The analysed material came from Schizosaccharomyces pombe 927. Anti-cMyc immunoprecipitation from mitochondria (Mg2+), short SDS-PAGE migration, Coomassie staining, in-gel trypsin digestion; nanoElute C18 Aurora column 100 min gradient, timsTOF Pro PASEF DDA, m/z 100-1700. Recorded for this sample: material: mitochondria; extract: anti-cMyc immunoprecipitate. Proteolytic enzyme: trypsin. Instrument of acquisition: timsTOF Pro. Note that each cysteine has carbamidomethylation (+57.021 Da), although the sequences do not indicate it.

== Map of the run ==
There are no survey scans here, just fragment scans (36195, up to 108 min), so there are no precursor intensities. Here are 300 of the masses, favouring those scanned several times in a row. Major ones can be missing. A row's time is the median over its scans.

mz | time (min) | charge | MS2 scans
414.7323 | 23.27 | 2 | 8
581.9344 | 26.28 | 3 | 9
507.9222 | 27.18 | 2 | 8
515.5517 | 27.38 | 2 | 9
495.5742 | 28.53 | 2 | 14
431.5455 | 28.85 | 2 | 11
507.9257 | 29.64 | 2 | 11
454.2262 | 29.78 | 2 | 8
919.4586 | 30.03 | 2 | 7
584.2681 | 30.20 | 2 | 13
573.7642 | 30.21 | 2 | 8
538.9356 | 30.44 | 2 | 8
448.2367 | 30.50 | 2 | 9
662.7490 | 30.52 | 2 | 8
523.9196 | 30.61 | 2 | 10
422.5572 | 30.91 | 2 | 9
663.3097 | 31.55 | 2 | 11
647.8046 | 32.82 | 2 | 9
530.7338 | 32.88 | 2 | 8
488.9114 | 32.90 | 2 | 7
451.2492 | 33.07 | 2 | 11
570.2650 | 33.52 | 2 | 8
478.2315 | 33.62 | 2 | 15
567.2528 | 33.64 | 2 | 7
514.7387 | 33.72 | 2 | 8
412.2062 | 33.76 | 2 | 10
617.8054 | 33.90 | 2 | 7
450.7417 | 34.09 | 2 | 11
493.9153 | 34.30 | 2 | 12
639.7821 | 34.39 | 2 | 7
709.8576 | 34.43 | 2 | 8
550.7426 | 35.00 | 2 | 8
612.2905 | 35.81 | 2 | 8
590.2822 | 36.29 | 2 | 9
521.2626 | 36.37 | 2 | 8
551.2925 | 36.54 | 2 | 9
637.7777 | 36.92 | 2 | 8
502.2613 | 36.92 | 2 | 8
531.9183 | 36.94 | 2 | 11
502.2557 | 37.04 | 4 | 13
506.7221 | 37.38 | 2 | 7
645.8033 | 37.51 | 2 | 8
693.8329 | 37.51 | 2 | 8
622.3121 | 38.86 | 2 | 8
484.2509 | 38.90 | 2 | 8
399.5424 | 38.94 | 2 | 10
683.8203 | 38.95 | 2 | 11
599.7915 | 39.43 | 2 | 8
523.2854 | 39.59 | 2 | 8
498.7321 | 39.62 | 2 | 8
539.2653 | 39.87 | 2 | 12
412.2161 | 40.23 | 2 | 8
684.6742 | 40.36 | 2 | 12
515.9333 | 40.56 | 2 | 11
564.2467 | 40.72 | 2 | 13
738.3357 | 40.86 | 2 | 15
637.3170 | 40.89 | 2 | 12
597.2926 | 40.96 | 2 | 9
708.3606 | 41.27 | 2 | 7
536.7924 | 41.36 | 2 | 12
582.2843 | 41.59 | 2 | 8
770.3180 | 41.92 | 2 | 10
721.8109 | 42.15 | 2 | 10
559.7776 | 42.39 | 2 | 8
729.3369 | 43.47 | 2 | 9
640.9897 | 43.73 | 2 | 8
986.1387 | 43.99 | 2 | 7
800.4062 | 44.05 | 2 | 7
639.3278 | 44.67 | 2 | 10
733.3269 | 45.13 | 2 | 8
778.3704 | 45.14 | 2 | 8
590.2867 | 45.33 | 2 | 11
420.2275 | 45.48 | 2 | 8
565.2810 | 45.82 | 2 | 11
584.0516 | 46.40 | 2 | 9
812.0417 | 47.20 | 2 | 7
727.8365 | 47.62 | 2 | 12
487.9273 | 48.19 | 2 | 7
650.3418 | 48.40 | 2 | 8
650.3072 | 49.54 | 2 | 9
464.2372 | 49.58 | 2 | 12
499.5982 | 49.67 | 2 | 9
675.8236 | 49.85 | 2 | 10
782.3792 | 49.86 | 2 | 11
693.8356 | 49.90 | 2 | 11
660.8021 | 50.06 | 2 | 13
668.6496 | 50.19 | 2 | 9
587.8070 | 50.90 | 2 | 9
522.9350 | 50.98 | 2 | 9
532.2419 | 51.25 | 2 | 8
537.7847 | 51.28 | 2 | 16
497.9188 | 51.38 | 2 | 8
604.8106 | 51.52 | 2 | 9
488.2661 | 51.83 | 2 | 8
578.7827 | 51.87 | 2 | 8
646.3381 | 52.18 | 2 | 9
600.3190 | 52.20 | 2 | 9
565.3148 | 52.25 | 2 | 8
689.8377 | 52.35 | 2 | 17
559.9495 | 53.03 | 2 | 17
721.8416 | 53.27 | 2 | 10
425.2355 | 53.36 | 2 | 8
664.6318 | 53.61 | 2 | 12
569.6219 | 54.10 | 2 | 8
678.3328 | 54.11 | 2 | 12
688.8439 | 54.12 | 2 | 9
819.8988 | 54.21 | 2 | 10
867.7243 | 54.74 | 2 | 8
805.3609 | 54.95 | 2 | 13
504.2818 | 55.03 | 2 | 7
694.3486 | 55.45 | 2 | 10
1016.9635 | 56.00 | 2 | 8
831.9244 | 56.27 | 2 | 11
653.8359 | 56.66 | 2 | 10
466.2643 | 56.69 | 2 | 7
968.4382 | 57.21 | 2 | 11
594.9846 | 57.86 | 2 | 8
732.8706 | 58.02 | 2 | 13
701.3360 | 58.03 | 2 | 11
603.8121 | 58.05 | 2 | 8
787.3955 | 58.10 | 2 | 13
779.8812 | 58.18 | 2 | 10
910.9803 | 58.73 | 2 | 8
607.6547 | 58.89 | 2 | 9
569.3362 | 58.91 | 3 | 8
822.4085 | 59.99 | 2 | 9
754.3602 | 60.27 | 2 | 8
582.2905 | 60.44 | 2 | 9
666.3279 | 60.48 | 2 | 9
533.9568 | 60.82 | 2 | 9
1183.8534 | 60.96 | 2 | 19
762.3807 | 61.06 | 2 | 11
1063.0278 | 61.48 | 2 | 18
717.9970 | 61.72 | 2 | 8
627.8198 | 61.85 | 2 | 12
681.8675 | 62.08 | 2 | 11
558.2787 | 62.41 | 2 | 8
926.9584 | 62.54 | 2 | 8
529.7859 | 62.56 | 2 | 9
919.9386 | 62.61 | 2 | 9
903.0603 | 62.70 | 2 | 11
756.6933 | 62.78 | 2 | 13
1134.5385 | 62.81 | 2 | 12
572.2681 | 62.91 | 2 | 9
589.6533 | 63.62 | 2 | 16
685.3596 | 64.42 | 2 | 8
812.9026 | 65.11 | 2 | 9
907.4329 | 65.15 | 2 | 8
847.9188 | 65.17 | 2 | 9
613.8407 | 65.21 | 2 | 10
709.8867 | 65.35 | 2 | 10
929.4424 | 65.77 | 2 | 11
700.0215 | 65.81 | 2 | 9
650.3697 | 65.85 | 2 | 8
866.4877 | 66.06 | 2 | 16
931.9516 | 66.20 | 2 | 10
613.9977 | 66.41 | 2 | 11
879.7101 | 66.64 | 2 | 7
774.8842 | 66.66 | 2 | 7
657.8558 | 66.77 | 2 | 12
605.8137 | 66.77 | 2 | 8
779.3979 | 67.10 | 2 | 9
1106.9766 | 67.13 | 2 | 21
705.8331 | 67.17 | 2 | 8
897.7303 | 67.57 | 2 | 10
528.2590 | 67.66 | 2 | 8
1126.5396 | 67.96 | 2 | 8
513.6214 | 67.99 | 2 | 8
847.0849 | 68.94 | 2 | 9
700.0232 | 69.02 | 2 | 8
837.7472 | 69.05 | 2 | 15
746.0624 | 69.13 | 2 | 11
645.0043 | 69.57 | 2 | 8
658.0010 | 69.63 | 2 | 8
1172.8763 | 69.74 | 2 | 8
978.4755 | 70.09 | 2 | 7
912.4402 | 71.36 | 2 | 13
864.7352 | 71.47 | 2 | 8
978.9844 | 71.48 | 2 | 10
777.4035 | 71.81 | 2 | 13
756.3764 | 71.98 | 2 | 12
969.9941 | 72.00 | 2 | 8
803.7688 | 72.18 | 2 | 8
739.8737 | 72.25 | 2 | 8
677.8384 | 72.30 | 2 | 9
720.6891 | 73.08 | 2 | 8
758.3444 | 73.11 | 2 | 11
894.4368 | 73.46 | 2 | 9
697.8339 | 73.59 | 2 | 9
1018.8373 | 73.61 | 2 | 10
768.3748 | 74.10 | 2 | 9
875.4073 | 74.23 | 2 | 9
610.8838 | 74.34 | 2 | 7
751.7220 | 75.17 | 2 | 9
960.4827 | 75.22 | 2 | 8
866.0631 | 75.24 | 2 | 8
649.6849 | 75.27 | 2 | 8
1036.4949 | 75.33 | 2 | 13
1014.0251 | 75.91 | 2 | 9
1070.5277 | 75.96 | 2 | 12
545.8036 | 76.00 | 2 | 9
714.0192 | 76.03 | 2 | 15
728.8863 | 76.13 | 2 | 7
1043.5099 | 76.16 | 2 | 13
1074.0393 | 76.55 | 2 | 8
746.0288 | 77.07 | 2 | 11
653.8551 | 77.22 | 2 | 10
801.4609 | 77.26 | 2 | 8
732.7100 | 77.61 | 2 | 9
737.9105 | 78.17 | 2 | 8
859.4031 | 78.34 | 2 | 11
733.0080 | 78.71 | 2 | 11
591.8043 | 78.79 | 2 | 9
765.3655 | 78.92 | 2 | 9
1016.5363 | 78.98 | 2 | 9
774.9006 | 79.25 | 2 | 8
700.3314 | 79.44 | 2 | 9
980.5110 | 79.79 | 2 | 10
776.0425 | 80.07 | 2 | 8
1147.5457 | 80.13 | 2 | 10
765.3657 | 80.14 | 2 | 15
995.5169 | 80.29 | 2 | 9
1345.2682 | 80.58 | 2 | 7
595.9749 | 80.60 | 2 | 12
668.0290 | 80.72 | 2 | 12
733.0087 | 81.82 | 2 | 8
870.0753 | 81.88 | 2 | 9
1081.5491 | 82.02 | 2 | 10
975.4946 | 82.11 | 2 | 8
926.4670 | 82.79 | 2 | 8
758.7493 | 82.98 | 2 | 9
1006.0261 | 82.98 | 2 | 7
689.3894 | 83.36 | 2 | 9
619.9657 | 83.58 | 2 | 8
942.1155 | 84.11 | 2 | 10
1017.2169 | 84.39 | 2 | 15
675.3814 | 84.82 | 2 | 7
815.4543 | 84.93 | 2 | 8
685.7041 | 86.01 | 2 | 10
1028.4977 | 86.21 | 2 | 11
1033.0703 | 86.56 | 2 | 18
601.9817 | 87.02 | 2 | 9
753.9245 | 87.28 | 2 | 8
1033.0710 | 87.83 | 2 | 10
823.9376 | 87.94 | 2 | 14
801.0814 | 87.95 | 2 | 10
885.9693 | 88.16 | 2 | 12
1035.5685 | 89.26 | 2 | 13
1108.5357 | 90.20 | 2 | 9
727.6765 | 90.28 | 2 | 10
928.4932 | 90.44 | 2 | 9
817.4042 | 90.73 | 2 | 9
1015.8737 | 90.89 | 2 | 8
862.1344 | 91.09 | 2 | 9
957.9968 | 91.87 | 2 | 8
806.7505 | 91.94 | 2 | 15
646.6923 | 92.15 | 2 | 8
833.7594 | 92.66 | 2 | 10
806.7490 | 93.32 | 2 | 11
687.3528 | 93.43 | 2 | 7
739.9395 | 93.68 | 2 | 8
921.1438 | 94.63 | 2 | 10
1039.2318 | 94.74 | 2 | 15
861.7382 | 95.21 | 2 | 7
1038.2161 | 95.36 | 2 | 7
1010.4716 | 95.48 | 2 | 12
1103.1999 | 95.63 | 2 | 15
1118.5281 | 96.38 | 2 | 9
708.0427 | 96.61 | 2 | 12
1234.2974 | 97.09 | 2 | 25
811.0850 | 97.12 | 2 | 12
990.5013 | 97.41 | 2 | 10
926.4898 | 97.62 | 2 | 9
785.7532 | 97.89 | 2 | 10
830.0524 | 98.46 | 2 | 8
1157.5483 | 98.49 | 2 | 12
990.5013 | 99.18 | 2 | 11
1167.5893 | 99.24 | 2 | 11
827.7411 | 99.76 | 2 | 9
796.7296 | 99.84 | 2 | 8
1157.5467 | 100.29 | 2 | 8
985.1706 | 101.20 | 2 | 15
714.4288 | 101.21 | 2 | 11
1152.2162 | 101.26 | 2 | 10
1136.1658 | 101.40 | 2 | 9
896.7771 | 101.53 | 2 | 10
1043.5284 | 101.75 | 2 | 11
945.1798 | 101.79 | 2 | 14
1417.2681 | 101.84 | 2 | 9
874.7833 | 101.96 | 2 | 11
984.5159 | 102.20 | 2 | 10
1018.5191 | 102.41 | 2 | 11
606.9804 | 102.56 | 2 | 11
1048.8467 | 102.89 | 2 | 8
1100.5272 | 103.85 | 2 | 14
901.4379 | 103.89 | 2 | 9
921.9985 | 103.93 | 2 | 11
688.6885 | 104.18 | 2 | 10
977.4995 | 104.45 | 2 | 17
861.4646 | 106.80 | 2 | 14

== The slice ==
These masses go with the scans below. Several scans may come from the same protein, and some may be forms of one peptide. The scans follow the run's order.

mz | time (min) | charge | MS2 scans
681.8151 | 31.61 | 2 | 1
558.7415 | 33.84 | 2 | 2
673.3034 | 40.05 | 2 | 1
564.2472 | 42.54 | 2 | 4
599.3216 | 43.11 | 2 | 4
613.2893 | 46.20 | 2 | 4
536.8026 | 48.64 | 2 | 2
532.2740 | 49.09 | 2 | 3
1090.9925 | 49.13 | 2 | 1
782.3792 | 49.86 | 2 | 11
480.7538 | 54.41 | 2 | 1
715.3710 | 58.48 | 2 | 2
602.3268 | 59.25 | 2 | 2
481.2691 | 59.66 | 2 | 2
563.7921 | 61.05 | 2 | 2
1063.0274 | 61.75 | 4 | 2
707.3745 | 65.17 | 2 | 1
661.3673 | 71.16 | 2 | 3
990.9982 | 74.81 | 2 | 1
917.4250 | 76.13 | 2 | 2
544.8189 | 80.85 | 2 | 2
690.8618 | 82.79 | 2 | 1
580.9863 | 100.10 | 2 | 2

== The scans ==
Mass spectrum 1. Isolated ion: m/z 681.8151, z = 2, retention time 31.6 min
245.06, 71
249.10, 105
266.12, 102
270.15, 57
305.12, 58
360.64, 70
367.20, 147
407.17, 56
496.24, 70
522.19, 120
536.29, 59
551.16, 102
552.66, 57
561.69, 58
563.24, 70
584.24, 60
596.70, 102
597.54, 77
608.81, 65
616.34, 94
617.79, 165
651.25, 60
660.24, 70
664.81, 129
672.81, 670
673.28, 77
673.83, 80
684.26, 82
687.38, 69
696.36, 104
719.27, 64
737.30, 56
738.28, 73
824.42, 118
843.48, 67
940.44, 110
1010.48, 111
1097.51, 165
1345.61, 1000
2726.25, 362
Likeliest peptide: QHSADQSLEGYK (99%)
Protein: Checkpoint signal transducer rad24 (rad24, P42656)
Fragment matches: b2-NH3 (249.10), b2 (266.12), y3 (367.20), b4-NH3 (407.17), y4 (496.24), b5-NH3 (522.19), y11++ (617.79), precursor-H2O++ (672.81), y6 (696.36), b7-NH3 (737.30), y7 (824.42), y9 (1010.48), y10 (1097.51)

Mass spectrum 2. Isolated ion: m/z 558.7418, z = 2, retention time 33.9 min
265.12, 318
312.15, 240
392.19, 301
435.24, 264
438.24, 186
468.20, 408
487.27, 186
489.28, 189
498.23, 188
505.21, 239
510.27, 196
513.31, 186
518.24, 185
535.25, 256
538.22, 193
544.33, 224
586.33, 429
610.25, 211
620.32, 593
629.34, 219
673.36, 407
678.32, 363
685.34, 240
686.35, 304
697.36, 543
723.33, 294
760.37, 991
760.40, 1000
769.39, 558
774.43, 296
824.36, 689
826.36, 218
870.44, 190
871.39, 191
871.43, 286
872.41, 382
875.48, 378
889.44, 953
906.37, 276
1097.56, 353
Likeliest peptide: YEGM(ox)VENMK (45%)
Protein: Checkpoint signal transducer rad24 (rad24, P42656), if the peptide is right
Fragment matches: a2 (265.12), y3 (392.19), y8-H2O++ (468.20), y5 (620.32), y7-CH4SO (760.37), y7 (824.36)

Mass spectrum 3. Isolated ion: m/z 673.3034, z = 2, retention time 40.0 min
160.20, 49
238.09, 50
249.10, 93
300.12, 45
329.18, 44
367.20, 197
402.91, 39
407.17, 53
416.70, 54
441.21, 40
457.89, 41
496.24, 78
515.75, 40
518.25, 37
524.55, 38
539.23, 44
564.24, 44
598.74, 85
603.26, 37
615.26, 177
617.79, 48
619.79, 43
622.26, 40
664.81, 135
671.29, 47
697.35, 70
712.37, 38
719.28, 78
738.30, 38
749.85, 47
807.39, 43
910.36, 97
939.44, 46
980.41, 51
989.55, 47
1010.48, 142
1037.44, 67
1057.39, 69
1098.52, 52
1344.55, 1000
Compared with scan 1, this peptide measures about 17.02 Da lighter. The peaks in common include that scan's y3, y4, y9 and y11++. Shifted by that mass: scan 1's b2 to 249.10.
Likeliest peptide: (pyro)-QHSADQSLEGYK (99%)
Protein: Checkpoint signal transducer rad24 (rad24, P42656)
Fragment matches: b2 (249.10), int QSL (329.18), y3 (367.20), b4 (407.17), y4 (496.24), y11++ (617.79), b7-H2O (719.28), y7-NH3 (807.39), y8 (939.44), y9 (1010.48)

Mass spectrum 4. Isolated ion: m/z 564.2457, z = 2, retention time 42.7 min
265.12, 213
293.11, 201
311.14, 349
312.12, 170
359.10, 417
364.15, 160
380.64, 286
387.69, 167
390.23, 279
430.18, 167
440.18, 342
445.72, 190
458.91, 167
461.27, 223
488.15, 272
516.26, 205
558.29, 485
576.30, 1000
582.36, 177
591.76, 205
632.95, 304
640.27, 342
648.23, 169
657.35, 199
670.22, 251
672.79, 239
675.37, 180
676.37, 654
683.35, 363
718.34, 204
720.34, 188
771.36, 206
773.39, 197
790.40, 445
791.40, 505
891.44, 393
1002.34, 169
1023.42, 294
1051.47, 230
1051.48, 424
Likeliest peptide: none found

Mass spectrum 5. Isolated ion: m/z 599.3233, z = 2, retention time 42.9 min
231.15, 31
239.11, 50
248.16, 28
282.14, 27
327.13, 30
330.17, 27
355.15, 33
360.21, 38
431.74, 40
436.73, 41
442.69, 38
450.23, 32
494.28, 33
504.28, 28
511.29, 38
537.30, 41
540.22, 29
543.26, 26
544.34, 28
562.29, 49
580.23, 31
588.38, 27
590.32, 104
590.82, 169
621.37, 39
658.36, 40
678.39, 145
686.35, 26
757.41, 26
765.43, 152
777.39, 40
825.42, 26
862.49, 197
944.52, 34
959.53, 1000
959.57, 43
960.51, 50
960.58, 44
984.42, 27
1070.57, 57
Likeliest peptide: HTPPSGSIFVR (99%)
Protein: Probable peptide transporter ptr2 (ptr2, Q9P380)
Fragment matches: b2 (239.11), int PPS (282.14), y8++ (431.74), precursor-H2O++ (590.32), y5 (621.37), y6 (678.39), y7 (765.43), b8 (777.39), y8 (862.49), y9 (959.53)

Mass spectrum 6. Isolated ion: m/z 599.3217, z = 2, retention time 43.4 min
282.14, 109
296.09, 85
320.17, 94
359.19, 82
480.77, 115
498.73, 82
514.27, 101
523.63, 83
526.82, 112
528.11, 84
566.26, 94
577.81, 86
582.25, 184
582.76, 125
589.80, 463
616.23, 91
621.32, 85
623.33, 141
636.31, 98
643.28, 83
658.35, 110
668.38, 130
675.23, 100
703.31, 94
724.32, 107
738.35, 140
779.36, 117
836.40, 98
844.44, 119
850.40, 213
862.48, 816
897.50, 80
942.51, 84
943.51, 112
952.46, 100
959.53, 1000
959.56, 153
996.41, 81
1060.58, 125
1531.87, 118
Likeliest peptide: HTPPSGSIFVR (90%)
Protein: Probable peptide transporter ptr2 (ptr2, Q9P380)
Fragment matches: y8 (862.48), y9-NH3 (942.51), y9 (959.53), y10 (1060.58)

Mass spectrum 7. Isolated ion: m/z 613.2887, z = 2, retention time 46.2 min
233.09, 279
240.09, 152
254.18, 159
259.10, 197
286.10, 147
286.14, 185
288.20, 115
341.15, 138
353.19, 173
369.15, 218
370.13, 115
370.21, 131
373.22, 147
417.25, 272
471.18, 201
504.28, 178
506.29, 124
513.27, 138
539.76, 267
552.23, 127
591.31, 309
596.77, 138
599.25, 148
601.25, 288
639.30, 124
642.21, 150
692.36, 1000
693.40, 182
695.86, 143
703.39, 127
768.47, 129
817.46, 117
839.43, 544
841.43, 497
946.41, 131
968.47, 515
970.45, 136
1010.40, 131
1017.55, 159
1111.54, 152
Likeliest peptide: EQEFTSSELR (99%)
Protein: Vitamin H transporter 1 (vht1, O13880)
Fragment matches: b2-H2O (240.09), y2 (288.20), b3-NH3 (370.13), y4 (504.28), y9-H2O++ (539.76), y5 (591.31), y6 (692.36), y7 (839.43), y8 (968.47)

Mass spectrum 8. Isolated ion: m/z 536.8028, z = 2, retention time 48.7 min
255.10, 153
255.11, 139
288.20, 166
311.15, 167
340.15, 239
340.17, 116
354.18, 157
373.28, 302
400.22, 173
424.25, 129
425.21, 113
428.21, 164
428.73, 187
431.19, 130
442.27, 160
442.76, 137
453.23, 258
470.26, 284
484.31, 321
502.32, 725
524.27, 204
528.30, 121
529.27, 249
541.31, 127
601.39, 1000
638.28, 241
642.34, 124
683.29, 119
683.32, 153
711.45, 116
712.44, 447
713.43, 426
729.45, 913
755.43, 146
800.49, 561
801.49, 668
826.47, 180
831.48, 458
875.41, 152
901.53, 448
Likeliest peptide: GNTAQVELIK (99%)
Protein: Checkpoint signal transducer rad24 (rad24, P42656)
Fragment matches: b3-H2O (255.11), y3 (373.28), int AQVE (428.21), y8-H2O++ (442.27), int QVEL (470.26), y4-H2O (484.31), y4 (502.32), y5 (601.39), b7-NH3 (683.29), y6 (729.45), y7 (800.49), y8 (901.53)

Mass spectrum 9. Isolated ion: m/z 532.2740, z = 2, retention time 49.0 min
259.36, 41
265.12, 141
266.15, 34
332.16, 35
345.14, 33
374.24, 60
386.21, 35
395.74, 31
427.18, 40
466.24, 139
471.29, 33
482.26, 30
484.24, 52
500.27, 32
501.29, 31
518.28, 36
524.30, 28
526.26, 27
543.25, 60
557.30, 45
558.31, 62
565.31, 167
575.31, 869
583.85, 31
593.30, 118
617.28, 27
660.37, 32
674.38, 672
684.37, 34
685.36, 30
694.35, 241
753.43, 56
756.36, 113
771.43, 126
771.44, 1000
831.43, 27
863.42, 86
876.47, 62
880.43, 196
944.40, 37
Likeliest peptide: EYPVGTEIR (98%)
Protein: Low affinity heme transporter str3 (str3, Q92341)
Fragment matches: a2 (265.12), int PVGTE (484.24), y4-H2O (500.27), y4 (518.28), y5-H2O (557.30), y5 (575.31), y6 (674.38), y7-H2O (753.43), y7 (771.44)
Apparently also in the isolation window: GQWEVQYR (2+, m/z 533.26): y3 (466.24), y4 (565.31), y5 (694.35), y6 (880.43)

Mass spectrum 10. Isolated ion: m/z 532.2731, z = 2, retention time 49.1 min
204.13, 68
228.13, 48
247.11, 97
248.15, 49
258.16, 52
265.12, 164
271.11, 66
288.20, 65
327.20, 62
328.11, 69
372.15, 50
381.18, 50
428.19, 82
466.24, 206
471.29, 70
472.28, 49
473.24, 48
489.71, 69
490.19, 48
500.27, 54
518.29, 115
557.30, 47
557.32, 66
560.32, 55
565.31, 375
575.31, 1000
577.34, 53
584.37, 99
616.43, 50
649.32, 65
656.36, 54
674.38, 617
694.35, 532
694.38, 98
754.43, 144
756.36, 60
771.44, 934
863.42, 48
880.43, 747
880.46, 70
Same precursor as scan 9 and at about the same time. Shared peaks include that scan's y4, y5, y6 and y7.
Likeliest peptide: EYPVGTEIR (99%)
Protein: Low affinity heme transporter str3 (str3, Q92341)
Fragment matches: a2 (265.12), y2 (288.20), y4 (518.29), y5-H2O (557.30), y5 (575.31), y6 (674.38), y7 (771.44)
Apparently also in the isolation window: GQWEVQYR (2+, m/z 533.26): y3 (466.24), y4 (565.31), y5 (694.35), y6 (880.43)

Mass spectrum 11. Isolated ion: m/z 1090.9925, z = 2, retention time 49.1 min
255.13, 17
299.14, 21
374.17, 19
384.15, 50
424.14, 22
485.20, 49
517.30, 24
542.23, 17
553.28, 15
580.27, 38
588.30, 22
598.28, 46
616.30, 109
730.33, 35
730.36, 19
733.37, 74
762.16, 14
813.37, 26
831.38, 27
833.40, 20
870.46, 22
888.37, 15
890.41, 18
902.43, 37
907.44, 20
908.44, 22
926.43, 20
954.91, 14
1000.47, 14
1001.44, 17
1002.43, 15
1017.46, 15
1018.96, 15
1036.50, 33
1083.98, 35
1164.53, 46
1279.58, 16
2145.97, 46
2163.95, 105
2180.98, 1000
Likeliest peptide: ADGSATINTADEQSSTDELQK (90%)
Protein: Probable peptide transporter ptr2 (ptr2, Q9P380)
Fragment matches: b5-H2O (384.15), b6-H2O (485.20), y4 (517.30), a7 (588.30), b7-H2O (598.28), b7 (616.30), b8 (730.33), y6 (733.37), b9-H2O (813.37), b9 (831.38), y16++ (890.41), b10 (902.43), y8 (907.44), y8 isotope (908.44), b11 (1017.46), y10 (1164.53), y11 (1279.58), precursor (2180.98)

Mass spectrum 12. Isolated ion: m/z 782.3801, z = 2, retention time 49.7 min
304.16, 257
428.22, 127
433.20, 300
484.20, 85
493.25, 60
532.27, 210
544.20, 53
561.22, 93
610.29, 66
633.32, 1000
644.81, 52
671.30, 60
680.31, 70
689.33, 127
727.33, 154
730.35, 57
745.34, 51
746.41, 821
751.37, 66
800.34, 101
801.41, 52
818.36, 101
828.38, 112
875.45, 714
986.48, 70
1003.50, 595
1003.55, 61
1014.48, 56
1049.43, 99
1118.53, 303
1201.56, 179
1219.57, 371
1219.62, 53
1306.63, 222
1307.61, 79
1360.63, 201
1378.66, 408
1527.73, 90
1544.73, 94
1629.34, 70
Likeliest peptide: SVASTDQELTVEER (99%)
Protein: Checkpoint signal transducer rad24 (rad24, P42656)
Fragment matches: y2 (304.16), b5-H2O (428.22), y3 (433.20), y8-H2O++ (493.25), y4 (532.27), y5 (633.32), y11-H2O++ (644.81), b7-H2O (671.30), y12++ (689.33), y13-NH3++ (730.35), y6 (746.41), b8-H2O (800.34), b8 (818.36), y7 (875.45), y8-NH3 (986.48), y8 (1003.50), b10-H2O (1014.48), y9 (1118.53), y10-H2O (1201.56), y10 (1219.57), y12-NH3 (1360.63)

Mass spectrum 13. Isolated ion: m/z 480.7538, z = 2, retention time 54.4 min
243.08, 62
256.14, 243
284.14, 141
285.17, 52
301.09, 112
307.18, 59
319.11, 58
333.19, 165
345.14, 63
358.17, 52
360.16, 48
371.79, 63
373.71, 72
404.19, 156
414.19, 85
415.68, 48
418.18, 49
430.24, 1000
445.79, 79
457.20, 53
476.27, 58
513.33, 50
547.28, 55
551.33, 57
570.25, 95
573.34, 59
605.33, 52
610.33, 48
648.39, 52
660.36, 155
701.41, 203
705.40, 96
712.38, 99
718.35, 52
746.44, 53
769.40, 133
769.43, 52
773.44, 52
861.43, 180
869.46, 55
Likeliest peptide: VCGTIPWK (99%)
Protein: Probable peptide transporter ptr2 (ptr2, Q9P380)
Fragment matches: int CGT (319.11), y2 (333.19), b4 (418.18), y3 (430.24), y6 (701.41), y7 (861.43)

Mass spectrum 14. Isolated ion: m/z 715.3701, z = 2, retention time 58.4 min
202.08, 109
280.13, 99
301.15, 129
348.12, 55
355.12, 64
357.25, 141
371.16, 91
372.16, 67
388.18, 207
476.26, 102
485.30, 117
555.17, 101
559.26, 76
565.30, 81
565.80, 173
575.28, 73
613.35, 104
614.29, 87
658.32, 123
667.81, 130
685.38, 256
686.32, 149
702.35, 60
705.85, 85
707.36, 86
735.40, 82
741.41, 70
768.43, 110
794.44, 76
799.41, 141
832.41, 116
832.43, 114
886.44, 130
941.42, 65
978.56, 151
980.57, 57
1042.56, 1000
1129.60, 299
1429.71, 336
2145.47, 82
Likeliest peptide: SNVSPLM(ox)AEQLPK (99%)
Protein: Probable peptide transporter ptr2 (ptr2, Q9P380)
Fragment matches: b2 (202.08), b3 (301.15), int M(ox)AE (348.12), y3 (357.25), b4-NH3 (371.16), b4 (388.18), y4 (485.30), y10++ (565.30), y6 (685.38), int PLM(ox)AEQ (686.32), y7-CH4SO (768.43), y7 (832.43), y9-CH4SO (978.56), y9 (1042.56), y10 (1129.60)

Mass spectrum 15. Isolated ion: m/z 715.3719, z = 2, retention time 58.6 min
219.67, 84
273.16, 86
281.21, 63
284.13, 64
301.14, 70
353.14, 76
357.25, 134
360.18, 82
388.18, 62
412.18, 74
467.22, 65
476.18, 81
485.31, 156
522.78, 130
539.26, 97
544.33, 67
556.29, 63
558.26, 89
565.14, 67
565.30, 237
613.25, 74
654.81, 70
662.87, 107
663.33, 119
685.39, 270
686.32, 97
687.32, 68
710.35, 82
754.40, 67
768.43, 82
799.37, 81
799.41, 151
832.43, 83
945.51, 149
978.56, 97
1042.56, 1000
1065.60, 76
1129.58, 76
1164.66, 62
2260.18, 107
The same precursor as scan 14 and at about the same time. Recurring here: scan 14's b4, y3, y4, y6, y7, y9, y10 and y10++.
Likeliest peptide: SNVSPLM(ox)AEQLPK (99%)
Protein: Probable peptide transporter ptr2 (ptr2, Q9P380)
Fragment matches: a3 (273.16), b3-NH3 (284.13), y3 (357.25), b4 (388.18), b5-H2O (467.22), int M(ox)AEQ (476.18), y4 (485.31), y10-H2O++ (556.29), int PLM(ox)AE (558.26), y10++ (565.30), y6 (685.39), b8-NH3 (799.37), y7 (832.43), y8 (945.51), y9-CH4SO (978.56), y9 (1042.56), y10-CH4SO (1065.60), y10 (1129.58), y11-CH4SO (1164.66)

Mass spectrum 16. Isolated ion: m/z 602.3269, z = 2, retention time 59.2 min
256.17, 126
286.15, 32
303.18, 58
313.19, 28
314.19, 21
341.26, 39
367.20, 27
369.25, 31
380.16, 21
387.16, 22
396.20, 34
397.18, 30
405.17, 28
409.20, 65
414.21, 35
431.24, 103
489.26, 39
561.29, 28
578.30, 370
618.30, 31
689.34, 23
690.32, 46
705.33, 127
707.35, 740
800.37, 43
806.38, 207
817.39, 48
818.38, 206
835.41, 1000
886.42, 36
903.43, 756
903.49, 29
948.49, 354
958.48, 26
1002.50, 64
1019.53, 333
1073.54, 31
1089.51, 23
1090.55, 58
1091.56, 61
Likeliest peptide: LAALQEFQQR (99%)
Protein: Uncharacterized membrane protein C757.15 (SPCC757.15, C6Y4C7)
Fragment matches: b3 (256.17), y2-NH3 (286.15), y2 (303.18), int ALQ (313.19), a4 (341.26), b4 (369.25), int QEF (405.17), y6-H2O++ (409.20), y3-NH3 (414.21), y3 (431.24), y4 (578.30), y5-H2O (689.34), y5-NH3 (690.32), y5 (707.35), y6-H2O (817.39), y6-NH3 (818.38), y6 (835.41), y7 (948.49), y8-NH3 (1002.50), y8 (1019.53), y9-NH3 (1073.54)
Apparently also in the isolation window: LSVPTSEWQR (2+, m/z 601.81): y3 (489.26), y4 (618.30), y5 (705.33), y6 (806.38), y7 (903.43)

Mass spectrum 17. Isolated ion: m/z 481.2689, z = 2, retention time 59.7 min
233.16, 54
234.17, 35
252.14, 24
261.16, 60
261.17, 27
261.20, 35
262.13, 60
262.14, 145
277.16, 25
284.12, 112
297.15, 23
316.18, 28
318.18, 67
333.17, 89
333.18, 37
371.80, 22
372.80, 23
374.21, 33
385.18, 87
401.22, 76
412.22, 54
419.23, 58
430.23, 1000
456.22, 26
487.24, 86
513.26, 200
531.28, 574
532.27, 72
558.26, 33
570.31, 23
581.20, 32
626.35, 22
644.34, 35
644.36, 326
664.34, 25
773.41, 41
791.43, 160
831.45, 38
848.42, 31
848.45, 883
Likeliest peptide: IGFLTPADK (99%)
Protein: Vitamin H transporter 1 (vht1, O13880)
Fragment matches: y2 (262.14), int PAD (284.12), b3 (318.18), y3 (333.17), y4-H2O (412.22), int GFLT (419.23), y4 (430.23), y5-H2O (513.26), y5 (531.28), y6-H2O (626.35), y6 (644.36), y7-H2O (773.41), y7 (791.43), y8 (848.45)

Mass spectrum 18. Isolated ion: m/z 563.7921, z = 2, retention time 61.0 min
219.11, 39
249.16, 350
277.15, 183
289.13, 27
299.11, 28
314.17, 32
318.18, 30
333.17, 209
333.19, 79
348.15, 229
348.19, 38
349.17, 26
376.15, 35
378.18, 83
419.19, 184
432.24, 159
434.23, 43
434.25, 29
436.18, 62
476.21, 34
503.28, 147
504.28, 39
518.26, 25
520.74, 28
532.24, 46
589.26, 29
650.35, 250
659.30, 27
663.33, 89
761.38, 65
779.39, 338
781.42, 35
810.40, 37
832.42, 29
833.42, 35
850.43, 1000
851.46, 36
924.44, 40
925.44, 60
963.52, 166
Likeliest peptide: YLAEFAVGEK (99%)
Protein: Checkpoint signal transducer rad24 (rad24, P42656)
Fragment matches: int FA (219.11), a2 (249.16), b2 (277.15), int LAE (314.17), int FAV (318.18), y3 (333.17), int AEF (348.15), b3 (348.19), int AEFA (419.19), y4 (432.24), y5 (503.28), y6 (650.35), y7-H2O (761.38), y7 (779.39), y8-H2O (832.42), b8-H2O (833.42), y8 (850.43), y9 (963.52)

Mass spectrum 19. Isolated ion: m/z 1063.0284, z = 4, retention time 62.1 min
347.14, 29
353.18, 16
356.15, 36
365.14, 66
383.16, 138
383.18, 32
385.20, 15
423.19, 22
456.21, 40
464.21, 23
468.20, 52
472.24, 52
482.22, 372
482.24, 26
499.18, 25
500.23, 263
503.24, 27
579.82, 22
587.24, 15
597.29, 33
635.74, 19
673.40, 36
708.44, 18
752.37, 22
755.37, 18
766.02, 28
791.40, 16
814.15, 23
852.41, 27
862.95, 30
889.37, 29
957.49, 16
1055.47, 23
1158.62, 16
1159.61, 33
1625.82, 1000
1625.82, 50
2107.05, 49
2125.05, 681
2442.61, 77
Likeliest peptide: none found
Some peaks fit a peptide that may have been co-isolated: DPSTVPPGTDPTTGETQGLVR (2+, m/z 1063.02): b5 (500.23), b6 (597.29), y6 (673.40), b9 (852.41), y16 (1625.82)

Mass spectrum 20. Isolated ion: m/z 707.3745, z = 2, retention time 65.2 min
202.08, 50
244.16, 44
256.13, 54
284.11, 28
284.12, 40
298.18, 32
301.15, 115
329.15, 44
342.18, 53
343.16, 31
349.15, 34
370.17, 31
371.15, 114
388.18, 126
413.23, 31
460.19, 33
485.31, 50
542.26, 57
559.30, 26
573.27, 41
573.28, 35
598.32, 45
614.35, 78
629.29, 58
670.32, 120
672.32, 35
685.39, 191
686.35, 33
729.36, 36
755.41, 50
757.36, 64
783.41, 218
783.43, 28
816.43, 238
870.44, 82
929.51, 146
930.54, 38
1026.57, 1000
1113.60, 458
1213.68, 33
Against scan 14, this peptide measures about 15.99 Da lighter. Shared peaks include that scan's b2, b3, b4, y4 and y6. Shifted by that mass: that scan's y7 to 816.43, y9 to 1026.57, y10 to 1113.60.
Likeliest peptide: SNVSPLMAEQLPK (99%)
Protein: Probable peptide transporter ptr2 (ptr2, Q9P380)
Fragment matches: b2 (202.08), y2 (244.16), b3-NH3 (284.12), int SPL (298.18), b3 (301.15), int AEQ (329.15), int PLM (342.18), b4-H2O (370.17), b4-NH3 (371.15), b4 (388.18), int MAEQ (460.19), y4 (485.31), int PLMAE (542.26), b6 (598.32), y5 (614.35), int PLMAEQ (670.32), y6 (685.39), b7 (729.36), y7 (816.43), y8 (929.51), y9 (1026.57), y10 (1113.60)

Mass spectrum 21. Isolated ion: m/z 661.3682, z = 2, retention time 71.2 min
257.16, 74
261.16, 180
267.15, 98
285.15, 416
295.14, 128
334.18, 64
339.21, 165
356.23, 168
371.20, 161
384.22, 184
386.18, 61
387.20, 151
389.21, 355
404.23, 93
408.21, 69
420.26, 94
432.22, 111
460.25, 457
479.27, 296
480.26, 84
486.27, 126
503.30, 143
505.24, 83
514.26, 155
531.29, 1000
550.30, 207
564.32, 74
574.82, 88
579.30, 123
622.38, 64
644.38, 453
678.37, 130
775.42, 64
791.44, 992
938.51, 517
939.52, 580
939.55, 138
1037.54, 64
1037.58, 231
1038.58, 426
Likeliest peptide: VGQVFFLAAQNK (99%)
Protein: Probable peptide transporter ptr2 (ptr2, Q9P380)
Fragment matches: a3 (257.16), y2 (261.16), b3-H2O (267.15), b3 (285.15), int FF (295.14), a4 (356.23), b4 (384.22), y3 (389.21), int GQVF (432.22), y4 (460.25), int FFLA (479.27), a5 (503.30), b5-NH3 (514.26), b5 (531.29), y10-NH3++ (574.82), y6 (644.38), b6 (678.37), b7 (791.44), y8 (938.51), y8 isotope (939.52), y9 (1037.58)

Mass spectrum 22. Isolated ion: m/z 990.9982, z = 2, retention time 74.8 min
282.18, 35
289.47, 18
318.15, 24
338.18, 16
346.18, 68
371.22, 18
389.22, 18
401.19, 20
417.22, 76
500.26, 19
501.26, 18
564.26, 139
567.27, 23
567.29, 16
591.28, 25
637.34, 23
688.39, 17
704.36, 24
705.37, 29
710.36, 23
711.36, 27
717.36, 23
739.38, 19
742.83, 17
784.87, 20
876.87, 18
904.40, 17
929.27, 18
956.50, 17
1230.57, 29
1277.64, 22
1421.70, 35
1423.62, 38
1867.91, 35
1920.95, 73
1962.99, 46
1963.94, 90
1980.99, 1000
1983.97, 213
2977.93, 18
Likeliest peptide: IKEEGFAEDEFNQLALK (60%)
Protein: Uncharacterized membrane protein C757.15 (SPCC757.15, C6Y4C7), if the peptide is right
Fragment matches: b6 (704.36), y11 (1277.64), y16 (1867.91), precursor (1980.99)

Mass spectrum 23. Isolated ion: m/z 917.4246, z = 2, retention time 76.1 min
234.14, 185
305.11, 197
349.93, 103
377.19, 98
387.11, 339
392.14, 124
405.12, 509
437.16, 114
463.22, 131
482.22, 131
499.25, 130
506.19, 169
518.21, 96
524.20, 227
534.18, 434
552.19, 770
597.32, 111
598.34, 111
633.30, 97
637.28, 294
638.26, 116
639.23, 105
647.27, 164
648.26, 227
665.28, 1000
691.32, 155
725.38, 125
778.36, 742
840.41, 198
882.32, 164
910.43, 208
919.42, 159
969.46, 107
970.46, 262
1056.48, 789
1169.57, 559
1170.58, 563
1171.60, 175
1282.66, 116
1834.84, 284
Likeliest peptide: SDSDFIISEDQSYLSK (99%)
Protein: Probable peptide transporter ptr2 (ptr2, Q9P380)
Fragment matches: y2 (234.14), b4-H2O (387.11), b4 (405.12), int SDFI (463.22), a5 (524.20), b5-H2O (534.18), b5 (552.19), y5 (597.32), a6 (637.28), b6-H2O (647.27), b6 (665.28), y6 (725.38), b7 (778.36), y7 (840.41), y8 (969.46), y9 (1056.48), y10 (1169.57), y10 isotope (1170.58), y11 (1282.66)

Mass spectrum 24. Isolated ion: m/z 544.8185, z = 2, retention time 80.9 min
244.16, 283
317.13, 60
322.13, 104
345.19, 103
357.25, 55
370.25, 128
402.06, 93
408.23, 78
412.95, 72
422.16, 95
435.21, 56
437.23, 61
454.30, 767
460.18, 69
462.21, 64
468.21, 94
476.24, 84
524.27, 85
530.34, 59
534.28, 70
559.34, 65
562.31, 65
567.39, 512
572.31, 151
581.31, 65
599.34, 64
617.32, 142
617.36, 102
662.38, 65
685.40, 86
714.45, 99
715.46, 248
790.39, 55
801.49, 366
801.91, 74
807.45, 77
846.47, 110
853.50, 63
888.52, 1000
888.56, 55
Likeliest peptide: SLSSFIPLPK (99%)
Protein: Vitamin H transporter 1 (vht1, O13880)
Fragment matches: y2 (244.16), y3 (357.25), y4 (454.30), y5 (567.39), b6-H2O (617.32), y6 (714.45), y7 (801.49), y8 (888.52)

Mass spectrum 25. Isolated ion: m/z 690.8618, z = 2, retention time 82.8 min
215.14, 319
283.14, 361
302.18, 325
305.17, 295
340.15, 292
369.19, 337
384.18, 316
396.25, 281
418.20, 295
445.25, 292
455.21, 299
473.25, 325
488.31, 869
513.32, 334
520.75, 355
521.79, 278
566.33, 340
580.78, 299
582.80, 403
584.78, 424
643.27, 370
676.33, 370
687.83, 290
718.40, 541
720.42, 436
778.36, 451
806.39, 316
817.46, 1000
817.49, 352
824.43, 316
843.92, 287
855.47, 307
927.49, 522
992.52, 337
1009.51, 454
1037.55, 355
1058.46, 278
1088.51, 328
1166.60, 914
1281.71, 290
Likeliest peptide: TLEGYVETVLEK (90%)
Protein: Enhancer of mRNA-decapping protein 4-like protein pdc1 (pdc1, O13892)
Fragment matches: b2 (215.14), y4 (488.31), y6 (718.40), y7 (817.46), y9 (1037.55), y10 (1166.60)

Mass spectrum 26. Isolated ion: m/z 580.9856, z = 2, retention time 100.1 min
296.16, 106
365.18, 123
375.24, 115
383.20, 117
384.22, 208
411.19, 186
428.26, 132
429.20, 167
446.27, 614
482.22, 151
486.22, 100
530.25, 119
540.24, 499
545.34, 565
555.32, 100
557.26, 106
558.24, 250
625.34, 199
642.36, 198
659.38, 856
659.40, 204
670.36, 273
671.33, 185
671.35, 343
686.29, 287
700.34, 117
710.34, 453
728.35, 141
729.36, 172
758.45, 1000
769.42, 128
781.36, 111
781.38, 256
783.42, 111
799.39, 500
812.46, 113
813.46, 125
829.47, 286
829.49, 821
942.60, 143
Likeliest peptide: no peptide assigned

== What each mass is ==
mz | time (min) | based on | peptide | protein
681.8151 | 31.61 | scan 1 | QHSADQSLEGYK | rad24
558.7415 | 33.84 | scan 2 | YEGM(ox)VENMK (only a guess) | rad24, if the peptide is right
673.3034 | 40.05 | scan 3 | (pyro)-QHSADQSLEGYK | rad24
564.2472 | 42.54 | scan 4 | unassigned | -
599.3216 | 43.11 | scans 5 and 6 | HTPPSGSIFVR | ptr2
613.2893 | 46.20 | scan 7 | EQEFTSSELR | vht1
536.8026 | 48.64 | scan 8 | GNTAQVELIK | rad24
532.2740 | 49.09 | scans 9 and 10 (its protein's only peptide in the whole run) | EYPVGTEIR | str3 (rests on one peptide)
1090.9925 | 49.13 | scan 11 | ADGSATINTADEQSSTDELQK | ptr2
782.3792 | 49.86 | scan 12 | SVASTDQELTVEER | rad24
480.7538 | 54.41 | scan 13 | VCGTIPWK | ptr2
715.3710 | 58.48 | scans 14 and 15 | SNVSPLM(ox)AEQLPK | ptr2
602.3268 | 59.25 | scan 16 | LAALQEFQQR | SPCC757.15
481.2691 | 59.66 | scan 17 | IGFLTPADK | vht1
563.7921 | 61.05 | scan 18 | YLAEFAVGEK | rad24
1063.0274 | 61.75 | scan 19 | unassigned | -
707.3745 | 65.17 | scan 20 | SNVSPLMAEQLPK | ptr2
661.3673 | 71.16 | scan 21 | VGQVFFLAAQNK | ptr2
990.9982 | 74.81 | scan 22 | IKEEGFAEDEFNQLALK (uncertain) | SPCC757.15, if the peptide is right
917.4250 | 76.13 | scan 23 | SDSDFIISEDQSYLSK | ptr2
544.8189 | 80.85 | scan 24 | SLSSFIPLPK | vht1
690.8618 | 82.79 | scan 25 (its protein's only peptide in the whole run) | TLEGYVETVLEK | pdc1 (rests on one peptide)
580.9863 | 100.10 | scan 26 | unassigned | -

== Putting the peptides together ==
- Scans 1, 3, 8, 12 and 18: 4 peptides of Checkpoint signal transducer rad24 (rad24, P42656). These scans cover residues 31-44, 76-85, 133-142 and 144-155 of its 270 residues. Scan 2 may belong here too.
- Scans 5, 6, 11, 13, 14, 15, 20, 21 and 23: 6 peptides of Probable peptide transporter ptr2 (ptr2, Q9P380). These scans cover residues 11-26, 30-50, 77-84, 209-221 and 300-322 of its 618 residues.
- Scans 7, 17 and 24: 3 peptides of Vitamin H transporter 1 (vht1, O13880). These scans cover residues 63-72, 288-297 and 307-315 of its 568 residues.